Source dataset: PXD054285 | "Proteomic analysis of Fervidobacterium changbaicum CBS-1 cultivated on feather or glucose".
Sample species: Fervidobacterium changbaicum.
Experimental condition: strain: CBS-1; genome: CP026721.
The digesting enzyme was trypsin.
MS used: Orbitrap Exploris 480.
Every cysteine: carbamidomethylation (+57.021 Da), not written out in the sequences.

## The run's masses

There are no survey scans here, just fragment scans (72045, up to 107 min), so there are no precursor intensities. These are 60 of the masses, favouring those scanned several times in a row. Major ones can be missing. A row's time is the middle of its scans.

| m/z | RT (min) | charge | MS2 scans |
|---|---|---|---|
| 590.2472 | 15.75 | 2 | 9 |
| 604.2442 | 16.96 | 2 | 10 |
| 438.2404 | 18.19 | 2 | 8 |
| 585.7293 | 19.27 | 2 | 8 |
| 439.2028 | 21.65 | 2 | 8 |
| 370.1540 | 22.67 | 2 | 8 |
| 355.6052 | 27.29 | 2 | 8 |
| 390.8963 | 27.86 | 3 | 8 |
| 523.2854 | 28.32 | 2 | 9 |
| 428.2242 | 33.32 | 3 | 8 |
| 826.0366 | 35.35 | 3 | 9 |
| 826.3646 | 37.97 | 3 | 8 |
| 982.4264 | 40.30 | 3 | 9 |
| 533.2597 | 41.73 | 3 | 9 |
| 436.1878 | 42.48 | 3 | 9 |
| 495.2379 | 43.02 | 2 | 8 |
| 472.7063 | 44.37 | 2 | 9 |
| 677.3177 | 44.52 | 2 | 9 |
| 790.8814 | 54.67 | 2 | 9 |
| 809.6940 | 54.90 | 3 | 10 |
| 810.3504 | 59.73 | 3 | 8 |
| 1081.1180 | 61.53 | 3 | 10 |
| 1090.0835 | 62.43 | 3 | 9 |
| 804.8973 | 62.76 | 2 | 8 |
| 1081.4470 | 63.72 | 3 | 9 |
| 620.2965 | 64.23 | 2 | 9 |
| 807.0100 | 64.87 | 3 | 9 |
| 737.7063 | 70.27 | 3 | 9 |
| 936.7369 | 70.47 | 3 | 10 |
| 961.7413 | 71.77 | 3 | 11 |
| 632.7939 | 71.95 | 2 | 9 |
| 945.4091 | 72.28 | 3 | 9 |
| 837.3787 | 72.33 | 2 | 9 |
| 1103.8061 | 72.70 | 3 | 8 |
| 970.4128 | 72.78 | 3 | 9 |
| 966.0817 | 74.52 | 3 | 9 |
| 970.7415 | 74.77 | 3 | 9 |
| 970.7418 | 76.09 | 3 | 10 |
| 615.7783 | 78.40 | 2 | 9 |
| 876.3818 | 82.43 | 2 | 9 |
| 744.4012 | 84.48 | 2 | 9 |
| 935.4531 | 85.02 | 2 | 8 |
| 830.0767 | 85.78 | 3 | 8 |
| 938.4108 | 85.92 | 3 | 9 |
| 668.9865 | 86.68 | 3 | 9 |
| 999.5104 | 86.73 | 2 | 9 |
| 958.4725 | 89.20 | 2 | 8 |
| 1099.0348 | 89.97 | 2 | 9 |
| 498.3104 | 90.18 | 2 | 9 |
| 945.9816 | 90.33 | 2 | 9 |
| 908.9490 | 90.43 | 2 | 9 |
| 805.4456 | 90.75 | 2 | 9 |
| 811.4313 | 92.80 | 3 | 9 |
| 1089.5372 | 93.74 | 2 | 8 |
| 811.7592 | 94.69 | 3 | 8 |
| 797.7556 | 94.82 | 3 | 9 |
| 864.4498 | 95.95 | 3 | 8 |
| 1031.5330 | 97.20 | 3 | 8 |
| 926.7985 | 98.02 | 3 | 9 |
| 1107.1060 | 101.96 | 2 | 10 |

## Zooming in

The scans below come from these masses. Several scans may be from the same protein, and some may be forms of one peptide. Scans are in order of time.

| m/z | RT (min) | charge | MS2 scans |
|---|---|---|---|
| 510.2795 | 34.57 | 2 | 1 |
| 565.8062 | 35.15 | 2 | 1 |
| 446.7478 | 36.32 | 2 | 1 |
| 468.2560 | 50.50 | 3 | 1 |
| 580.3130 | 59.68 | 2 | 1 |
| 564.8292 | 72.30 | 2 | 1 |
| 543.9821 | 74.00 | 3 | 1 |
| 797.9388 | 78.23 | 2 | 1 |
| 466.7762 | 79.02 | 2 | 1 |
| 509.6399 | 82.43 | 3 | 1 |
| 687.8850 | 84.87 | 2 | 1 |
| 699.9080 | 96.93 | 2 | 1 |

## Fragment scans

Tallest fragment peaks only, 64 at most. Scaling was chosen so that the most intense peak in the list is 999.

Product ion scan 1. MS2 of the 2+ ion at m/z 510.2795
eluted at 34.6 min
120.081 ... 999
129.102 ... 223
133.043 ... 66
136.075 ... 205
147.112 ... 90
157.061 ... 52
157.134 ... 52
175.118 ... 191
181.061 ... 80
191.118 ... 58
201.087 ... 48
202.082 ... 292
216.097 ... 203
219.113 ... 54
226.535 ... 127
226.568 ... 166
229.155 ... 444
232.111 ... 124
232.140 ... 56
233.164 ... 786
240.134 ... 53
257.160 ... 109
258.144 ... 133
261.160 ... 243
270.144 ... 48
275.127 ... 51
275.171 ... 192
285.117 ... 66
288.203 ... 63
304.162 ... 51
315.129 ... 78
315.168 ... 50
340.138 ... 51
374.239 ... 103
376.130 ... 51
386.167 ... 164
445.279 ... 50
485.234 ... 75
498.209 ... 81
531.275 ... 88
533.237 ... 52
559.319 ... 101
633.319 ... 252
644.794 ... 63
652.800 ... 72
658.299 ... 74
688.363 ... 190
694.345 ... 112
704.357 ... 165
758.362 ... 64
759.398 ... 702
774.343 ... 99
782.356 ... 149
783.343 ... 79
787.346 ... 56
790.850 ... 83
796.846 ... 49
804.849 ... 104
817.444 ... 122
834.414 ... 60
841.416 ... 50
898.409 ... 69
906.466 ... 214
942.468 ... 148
Peaks accounted for: y1 +K (147.112) | y2 +Q (275.171) | y3 +V (374.239) | y4 +A (445.279) | y5 +N (559.319) | y6 +E (688.363) | y7 +A (759.398) | y8 +F (906.466) | b2 +LF (261.160) | y1-H2O (129.102) | y2-H2O (257.160) | y2-NH3 (258.144) | a2 (233.164) | internal-FA-CO (191.118) | internal-AE (201.087) | internal-FA (219.113) | internal-AEN (315.129) | internal-AENA (386.167) | immonium F (120.081)
Best hit: LFAENAVQK (99%)
From: PASTA domain-containing protein (CBS1_07240, A0AAE5XC51)

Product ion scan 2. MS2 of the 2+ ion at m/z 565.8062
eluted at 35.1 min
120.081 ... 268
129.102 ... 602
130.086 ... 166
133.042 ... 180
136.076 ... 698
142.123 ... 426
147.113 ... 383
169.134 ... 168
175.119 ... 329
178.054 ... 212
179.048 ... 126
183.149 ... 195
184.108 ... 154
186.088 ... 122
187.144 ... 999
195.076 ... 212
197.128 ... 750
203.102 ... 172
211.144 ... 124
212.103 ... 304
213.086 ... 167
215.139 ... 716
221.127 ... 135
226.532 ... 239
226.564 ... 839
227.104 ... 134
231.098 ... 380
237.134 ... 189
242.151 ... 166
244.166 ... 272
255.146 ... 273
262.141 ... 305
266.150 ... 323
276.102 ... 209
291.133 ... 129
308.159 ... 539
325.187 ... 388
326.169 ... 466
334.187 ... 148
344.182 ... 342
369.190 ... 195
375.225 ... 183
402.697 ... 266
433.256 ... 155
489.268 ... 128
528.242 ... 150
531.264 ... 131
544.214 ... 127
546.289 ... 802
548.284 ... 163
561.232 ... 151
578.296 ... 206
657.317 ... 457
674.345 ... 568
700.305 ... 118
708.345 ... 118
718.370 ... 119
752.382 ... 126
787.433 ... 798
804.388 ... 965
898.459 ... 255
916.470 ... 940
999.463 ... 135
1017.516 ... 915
Peaks accounted for: y1 +K (147.113) | y2 +D (262.141) | y3 +L (375.225) | y4 +N (489.268) | y5 +G (546.289) | y6 +Q (674.345) | y7 +L (787.433) | y8 +E (916.470) | y9 +T (1017.516) | b2 +IT (215.139) | b3 +E (344.182) | y1-H2O (129.102) | y1-NH3 (130.086) | y6-NH3 (657.317) | y8-H2O (898.459) | b2-H2O (197.128) | b3-H2O (326.169) | a2 (187.144) | internal-QG (186.088) | internal-TE-CO (203.102) | internal-TE-H2O (213.086) | internal-TE (231.098) | internal-LQ (242.151)
Best hit: ITELQGNLDK (99%)
From: SLH domain-containing protein (CBS1_02140, A0ABX5QQK4)

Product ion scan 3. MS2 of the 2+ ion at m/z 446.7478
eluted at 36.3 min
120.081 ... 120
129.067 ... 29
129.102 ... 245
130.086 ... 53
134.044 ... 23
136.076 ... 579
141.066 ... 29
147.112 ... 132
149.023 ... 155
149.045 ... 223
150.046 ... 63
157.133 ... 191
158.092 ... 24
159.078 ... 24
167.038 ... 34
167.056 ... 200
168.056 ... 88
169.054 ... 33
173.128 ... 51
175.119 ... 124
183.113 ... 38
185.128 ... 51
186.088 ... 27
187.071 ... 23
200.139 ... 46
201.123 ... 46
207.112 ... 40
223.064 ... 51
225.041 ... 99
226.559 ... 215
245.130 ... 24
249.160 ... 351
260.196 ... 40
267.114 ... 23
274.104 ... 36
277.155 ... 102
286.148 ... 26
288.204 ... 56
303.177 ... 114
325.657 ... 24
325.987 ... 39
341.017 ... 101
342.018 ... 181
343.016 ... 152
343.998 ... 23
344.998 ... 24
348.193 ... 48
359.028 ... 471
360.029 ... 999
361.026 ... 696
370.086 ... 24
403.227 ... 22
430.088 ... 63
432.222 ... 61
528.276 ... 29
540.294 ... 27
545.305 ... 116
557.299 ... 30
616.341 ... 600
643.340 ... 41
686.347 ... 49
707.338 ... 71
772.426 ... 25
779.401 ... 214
Peaks accounted for: y1 +R (175.119) | y2 +Q (303.177) | y3 +E (432.222) | y4 +L (545.305) | y5 +A (616.341) | y6 +Y (779.401) | b2 +LY (277.155) | b3 +A (348.193) | y1-NH3 (158.092) | y2-NH3 (286.148) | y4-NH3 (528.276) | a2 (249.160) | immonium Y (136.076)
Best hit: LYALEQR (99%)
From: SLH domain-containing protein (CBS1_02140, A0ABX5QQK4)

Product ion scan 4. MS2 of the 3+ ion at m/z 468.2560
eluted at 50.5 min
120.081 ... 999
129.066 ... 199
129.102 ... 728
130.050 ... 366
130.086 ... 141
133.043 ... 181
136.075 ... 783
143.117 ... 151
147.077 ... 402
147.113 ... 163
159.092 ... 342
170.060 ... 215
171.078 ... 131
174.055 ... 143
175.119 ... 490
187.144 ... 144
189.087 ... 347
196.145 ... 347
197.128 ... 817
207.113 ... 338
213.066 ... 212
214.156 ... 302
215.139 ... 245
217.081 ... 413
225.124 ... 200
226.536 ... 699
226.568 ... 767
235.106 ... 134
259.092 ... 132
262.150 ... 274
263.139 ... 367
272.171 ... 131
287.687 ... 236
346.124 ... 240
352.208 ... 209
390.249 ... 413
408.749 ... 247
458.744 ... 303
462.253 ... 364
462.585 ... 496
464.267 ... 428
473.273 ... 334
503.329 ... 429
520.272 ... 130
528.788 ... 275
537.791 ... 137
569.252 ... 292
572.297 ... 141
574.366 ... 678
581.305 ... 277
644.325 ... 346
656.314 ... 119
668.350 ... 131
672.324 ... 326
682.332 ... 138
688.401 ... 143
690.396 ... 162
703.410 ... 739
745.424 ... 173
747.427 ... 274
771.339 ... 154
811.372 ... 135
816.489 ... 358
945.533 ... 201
Peaks accounted for: y1 +R (175.119) | y2 +S (262.150) | y3 +K (390.249) | y4 +L (503.329) | y5 +A (574.366) | y5++ (287.687) | y6 +E (703.410) | y6++ (352.208) | y7 +L (816.489) | y7++ (408.749) | y8 +E (945.533) | y8++ (473.273) | y9++ +E (537.791) | y10++ +S (581.305) | y8-H2O++ (464.267) | y9-H2O++ (528.788) | y10-H2O++ (572.297) | b2-NH3 (225.124) | b5-H2O (569.252) | b6-H2O (682.332) | b7-H2O (811.372) | a2 (214.156) | p-H2O+++ (462.253) | p-NH3+++ (462.585) | internal-SEE (346.124)
Best hit: QLSEELEALKSR (99%)
From: SLH domain-containing protein (CBS1_02140, A0ABX5QQK4)

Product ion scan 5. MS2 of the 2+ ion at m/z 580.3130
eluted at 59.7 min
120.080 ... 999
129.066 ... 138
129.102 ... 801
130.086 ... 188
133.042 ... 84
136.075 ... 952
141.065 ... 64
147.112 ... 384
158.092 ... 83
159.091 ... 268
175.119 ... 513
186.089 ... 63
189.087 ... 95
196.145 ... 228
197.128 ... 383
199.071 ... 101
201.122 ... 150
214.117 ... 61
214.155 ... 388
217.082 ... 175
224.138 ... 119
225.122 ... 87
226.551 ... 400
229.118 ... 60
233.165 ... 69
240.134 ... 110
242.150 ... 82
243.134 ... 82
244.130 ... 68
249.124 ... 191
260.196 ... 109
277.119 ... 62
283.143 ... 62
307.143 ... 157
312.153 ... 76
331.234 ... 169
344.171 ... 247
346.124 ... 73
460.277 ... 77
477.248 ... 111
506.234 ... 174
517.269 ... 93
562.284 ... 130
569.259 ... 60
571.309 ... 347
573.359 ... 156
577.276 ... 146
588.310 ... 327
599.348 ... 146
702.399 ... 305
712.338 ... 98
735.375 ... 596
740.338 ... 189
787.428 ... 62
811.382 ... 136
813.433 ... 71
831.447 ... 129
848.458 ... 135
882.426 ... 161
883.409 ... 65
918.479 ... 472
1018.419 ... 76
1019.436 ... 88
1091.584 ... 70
Compared with scan 4, the neutral mass is about 243.13 Da lighter. Shifted by that mass: scan 4's y3 to 147.112 (y1 here), y4 to 260.196 (y2 here), y5 to 331.234 (y3 here), y6 to 460.277 (y4 here), y7 to 573.359 (y5 here).
Peaks accounted for: y1 +K (147.112) | y2 +L (260.196) | y3 +A (331.234) | y4 +E (460.277) | y5 +L (573.359) | y6 +E (702.399) | y7 +E (831.447) | y8 +S (918.479) | b2 +QL (242.150) | y1-H2O (129.102) | y1-NH3 (130.086) | y7-H2O (813.433) | b2-H2O (224.138) | b2-NH3 (225.122) | b3-NH3 (312.153) | b5-H2O (569.259) | b7-H2O (811.382) | b8-H2O (882.426) | b8-NH3 (883.409) | a2 (214.155) | p-H2O++ (571.309) | internal-SEE (346.124)
Best hit: QLSEELEALK (99%)
From: SLH domain-containing protein (CBS1_02140, A0ABX5QQK4)

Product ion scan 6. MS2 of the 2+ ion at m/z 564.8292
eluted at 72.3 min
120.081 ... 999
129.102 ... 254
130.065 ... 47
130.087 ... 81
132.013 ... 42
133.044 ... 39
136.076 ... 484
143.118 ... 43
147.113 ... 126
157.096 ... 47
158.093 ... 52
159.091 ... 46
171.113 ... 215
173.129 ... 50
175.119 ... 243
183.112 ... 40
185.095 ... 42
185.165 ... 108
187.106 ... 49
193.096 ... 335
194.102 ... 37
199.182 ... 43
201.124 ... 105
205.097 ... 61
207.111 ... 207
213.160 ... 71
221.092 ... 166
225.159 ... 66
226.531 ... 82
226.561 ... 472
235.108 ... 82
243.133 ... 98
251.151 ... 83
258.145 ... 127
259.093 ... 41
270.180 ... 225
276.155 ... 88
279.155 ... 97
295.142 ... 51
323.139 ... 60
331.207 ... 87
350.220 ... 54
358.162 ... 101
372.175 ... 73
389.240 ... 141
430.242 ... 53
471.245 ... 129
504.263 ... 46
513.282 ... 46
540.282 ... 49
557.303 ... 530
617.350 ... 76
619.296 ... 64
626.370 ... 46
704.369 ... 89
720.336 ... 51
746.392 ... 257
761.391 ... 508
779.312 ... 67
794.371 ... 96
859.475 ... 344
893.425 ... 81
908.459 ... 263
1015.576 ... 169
Peaks accounted for: y1 +K (147.113) | y2 +E (276.155) | y3 +I (389.240) | y5 +EV (617.350) | y6 +E (746.392) | y7 +L (859.475) | y7++ (430.242) | y9 +GV (1015.576) | b2 +LG (171.113) | b3 +V (270.180) | y1-H2O (129.102) | y1-NH3 (130.087) | y2-H2O (258.145) | a2 (143.118) | internal-EEV (358.162) | internal-LEE (372.175) | internal-VLEE (471.245)
Best hit: LGVLEEVIEK (99%)
From: SLH domain-containing protein (CBS1_02140, A0ABX5QQK4)

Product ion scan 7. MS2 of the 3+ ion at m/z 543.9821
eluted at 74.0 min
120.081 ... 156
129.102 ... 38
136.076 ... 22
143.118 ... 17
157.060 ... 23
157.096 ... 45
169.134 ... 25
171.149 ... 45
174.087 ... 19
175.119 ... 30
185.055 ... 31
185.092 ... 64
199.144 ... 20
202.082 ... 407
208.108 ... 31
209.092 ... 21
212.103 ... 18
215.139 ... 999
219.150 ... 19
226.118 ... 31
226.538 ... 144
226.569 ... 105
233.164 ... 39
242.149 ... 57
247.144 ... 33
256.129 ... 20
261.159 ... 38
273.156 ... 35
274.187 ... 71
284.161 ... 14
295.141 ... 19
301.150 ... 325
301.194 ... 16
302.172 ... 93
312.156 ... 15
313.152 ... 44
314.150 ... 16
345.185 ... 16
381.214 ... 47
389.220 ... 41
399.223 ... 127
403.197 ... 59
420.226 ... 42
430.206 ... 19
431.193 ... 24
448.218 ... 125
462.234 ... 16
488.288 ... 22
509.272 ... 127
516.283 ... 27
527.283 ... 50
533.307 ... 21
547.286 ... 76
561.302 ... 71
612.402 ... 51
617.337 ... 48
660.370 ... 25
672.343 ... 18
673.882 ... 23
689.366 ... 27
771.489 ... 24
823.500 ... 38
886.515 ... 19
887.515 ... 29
Peaks accounted for: y1 +R (175.119) | y2 +V (274.187) | y3 +D (389.220) | y5 +GT (547.286) | y6 +I (660.370) | b6 (612.402) | b8 +PN (823.500) | immonium F (120.081)
Best hit: KGTVLLPNFIGTDVR (90%)
From: PASTA domain-containing protein (CBS1_07240, A0AAE5XC51)

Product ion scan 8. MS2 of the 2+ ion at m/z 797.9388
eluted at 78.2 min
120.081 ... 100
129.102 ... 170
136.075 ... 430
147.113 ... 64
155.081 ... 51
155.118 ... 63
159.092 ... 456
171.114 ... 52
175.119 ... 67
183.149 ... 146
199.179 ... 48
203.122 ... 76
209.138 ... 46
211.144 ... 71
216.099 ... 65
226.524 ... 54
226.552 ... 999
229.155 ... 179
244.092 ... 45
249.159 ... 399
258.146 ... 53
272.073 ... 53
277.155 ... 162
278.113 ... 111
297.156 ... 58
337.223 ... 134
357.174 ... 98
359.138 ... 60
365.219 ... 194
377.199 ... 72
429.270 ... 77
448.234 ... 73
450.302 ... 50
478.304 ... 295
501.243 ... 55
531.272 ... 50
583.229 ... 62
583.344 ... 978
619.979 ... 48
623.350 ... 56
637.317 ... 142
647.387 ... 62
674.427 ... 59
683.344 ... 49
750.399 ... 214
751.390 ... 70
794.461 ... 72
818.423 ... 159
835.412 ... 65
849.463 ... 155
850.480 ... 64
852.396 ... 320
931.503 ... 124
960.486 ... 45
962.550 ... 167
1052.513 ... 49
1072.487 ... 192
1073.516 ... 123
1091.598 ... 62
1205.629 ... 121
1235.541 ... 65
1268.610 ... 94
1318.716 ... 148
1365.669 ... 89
Peaks accounted for: y1 +K (147.113) | y6 (637.317) | y7 +L (750.399) | y8 +V (849.463) | y9 +L (962.550) | y10 +E (1091.598) | y11 +N (1205.629) | y12 +L (1318.716) | b2 +YI (277.155) | y1-H2O (129.102) | a2 (249.159) | internal-LNE (357.174) | immonium Y (136.075)
Best hit: YILNELVLSQSSTK (99%)
From: SLH domain-containing protein (CBS1_02140, A0ABX5QQK4)

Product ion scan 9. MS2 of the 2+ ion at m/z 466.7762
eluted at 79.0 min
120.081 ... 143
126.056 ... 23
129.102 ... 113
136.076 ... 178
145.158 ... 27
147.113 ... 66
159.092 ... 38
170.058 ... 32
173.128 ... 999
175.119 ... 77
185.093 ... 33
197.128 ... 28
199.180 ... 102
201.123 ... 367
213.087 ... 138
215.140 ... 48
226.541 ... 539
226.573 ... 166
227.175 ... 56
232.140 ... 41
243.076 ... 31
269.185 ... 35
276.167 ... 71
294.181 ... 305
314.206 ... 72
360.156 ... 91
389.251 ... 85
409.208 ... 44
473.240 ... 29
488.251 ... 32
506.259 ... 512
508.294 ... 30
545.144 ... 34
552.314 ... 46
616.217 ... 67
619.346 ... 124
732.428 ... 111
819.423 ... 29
Peaks accounted for: y1 +K (147.113) | y2 +F (294.181) | y3 +D (409.208) | y4 +P (506.259) | y5 +I (619.346) | y6 +L (732.428) | b2 +SL (201.123) | b3 +L (314.206) | y1-H2O (129.102) | y4-H2O (488.251) | a2 (173.128) | internal-PD-CO (185.093) | internal-LL-CO (199.180) | internal-PD (213.087) | internal-LL (227.175) | internal-PDF (360.156) | internal-IPDF (473.240) | immonium F (120.081)
Best hit: SLLIPDFK (90%); or SIILPDFK (10%)
From: PASTA domain-containing protein (CBS1_07240, A0AAE5XC51)

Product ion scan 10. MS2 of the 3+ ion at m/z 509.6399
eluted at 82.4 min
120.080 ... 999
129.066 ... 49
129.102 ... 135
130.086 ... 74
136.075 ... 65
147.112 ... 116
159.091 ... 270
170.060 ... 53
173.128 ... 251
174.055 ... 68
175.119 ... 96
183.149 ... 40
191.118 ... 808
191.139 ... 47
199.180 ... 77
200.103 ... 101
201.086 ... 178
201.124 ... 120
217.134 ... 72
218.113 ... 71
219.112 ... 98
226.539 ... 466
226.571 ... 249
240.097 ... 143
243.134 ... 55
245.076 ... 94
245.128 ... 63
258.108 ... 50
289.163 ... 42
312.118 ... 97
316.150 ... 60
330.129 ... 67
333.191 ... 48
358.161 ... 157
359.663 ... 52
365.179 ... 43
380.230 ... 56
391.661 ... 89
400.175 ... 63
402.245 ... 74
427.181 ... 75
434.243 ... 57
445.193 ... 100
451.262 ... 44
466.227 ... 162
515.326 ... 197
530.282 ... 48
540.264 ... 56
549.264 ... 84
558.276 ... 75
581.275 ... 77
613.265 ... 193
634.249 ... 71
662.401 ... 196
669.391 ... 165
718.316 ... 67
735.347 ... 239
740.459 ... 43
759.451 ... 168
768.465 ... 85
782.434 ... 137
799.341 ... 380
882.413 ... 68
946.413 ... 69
Peaks accounted for: y1 +R (175.119) | y2 +N (289.163) | y3 +L (402.245) | y4 +L (515.326) | y5 +F (662.401) | y6 +P (759.451) | y6++ (380.230) | b6 (669.391) | b7 +V (768.465) | immonium F (120.080)
Best hit: KLNVVDVPFLLNR (99%)
From: HD domain-containing protein (CBS1_01265, A0ABX5QQU6)

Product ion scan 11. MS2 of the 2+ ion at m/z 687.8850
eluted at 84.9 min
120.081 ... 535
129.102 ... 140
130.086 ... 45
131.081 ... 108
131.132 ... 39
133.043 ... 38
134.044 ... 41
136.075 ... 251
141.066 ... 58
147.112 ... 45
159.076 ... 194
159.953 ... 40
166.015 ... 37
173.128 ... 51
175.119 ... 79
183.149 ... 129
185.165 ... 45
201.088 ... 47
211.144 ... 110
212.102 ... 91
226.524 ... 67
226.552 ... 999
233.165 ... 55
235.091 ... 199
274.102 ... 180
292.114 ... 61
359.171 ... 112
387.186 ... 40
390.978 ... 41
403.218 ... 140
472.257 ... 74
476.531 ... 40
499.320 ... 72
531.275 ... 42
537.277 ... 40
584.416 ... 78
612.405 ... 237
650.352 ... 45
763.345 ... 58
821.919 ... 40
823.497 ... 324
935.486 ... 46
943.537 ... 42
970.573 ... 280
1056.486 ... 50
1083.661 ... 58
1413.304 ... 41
Compared with scan 7, the neutral mass is about 255.17 Da lighter. Recurring here: that scan's b6 and b8. Moved by the same mass: that scan's y5 to 292.114 (y3 here).
Peaks accounted for: y1 +D (134.044) | y2 +T (235.091) | y3 +G (292.114) | b5 (499.320) | b6 +L (612.405) | b8 +PN (823.497) | b9 +F (970.573) | b10 +I (1083.661) | y3-H2O (274.102) | y4-H2O (387.186) | internal-PNF (359.171) | internal-LPNF (472.257) | immonium F (120.081)
Best hit: KGTVLLPNFIGTD (99%)
From: PASTA domain-containing protein (CBS1_07240, A0AAE5XC51)

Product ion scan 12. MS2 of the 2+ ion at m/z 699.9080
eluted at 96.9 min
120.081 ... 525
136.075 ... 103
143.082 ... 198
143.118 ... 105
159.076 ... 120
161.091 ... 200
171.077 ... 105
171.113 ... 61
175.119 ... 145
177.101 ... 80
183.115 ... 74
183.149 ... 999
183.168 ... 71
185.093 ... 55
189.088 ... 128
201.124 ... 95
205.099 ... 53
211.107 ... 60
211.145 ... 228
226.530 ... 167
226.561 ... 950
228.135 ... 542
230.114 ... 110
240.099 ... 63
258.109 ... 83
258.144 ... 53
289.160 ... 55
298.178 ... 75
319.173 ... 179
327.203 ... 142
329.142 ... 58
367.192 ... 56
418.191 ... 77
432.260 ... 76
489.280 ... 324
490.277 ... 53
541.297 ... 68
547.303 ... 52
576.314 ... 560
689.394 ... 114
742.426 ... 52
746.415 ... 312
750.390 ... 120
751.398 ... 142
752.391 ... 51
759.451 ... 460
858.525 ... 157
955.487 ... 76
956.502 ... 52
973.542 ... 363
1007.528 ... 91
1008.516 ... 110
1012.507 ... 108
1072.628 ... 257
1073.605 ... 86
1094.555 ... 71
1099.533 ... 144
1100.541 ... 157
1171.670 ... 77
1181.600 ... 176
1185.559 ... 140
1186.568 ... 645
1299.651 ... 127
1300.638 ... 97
Against scan 10, the neutral mass is about 128.10 Da lighter. Shared peaks include that scan's y1, y2 and y6. Shifted by that mass: that scan's b6 to 541.297 (b5 here).
Peaks accounted for: y1 +R (175.119) | y2 +N (289.160) | y6 (759.451) | y7 +V (858.525) | y8 +D (973.542) | y9 +V (1072.628) | y10 +V (1171.670) | b2 +LN (228.135) | b3 +V (327.203) | b5 +VD (541.297) | y6-NH3 (742.426) | y8-NH3 (956.502) | b2-NH3 (211.107) | immonium F (120.081)
Best hit: LNVVDVPFLLNR (99%)
From: HD domain-containing protein (CBS1_01265, A0ABX5QQU6)

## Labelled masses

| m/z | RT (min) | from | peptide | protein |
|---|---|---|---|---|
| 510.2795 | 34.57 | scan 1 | LFAENAVQK | PASTA domain-containing protein (A0AAE5XC51) |
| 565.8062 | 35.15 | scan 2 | ITELQGNLDK | SLH domain-containing protein (A0ABX5QQK4) |
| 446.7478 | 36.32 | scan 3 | LYALEQR | SLH domain-containing protein (A0ABX5QQK4) |
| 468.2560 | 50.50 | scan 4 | QLSEELEALKSR | SLH domain-containing protein (A0ABX5QQK4) |
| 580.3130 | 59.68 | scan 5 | QLSEELEALK | SLH domain-containing protein (A0ABX5QQK4) |
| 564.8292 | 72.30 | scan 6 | LGVLEEVIEK | SLH domain-containing protein (A0ABX5QQK4) |
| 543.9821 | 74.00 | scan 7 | KGTVLLPNFIGTDVR | PASTA domain-containing protein (A0AAE5XC51) |
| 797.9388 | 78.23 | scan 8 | YILNELVLSQSSTK | SLH domain-containing protein (A0ABX5QQK4) |
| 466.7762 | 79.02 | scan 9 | SLLIPDFK | PASTA domain-containing protein (A0AAE5XC51) |
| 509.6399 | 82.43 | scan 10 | KLNVVDVPFLLNR | HD domain-containing protein (A0ABX5QQU6) |
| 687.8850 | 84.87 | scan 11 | KGTVLLPNFIGTD | PASTA domain-containing protein (A0AAE5XC51) |
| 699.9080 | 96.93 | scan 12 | LNVVDVPFLLNR | HD domain-containing protein (A0ABX5QQU6) |

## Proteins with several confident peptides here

- Scans 1, 7, 9 and 11: 4 peptides of PASTA domain-containing protein (CBS1_07240, A0AAE5XC51). These scans cover residues 59-73 and 114-130 of its 262 residues.
- Scans 2, 3, 4, 5, 6 and 8: 6 peptides of SLH domain-containing protein (CBS1_02140, A0ABX5QQK4). These scans cover residues 273-282, 286-307, 360-373 and 375-381 of its 434 residues.
- Scans 10 and 12: 2 peptides of HD domain-containing protein (CBS1_01265, A0ABX5QQU6). These scans cover residues 123-135 of its 180 residues.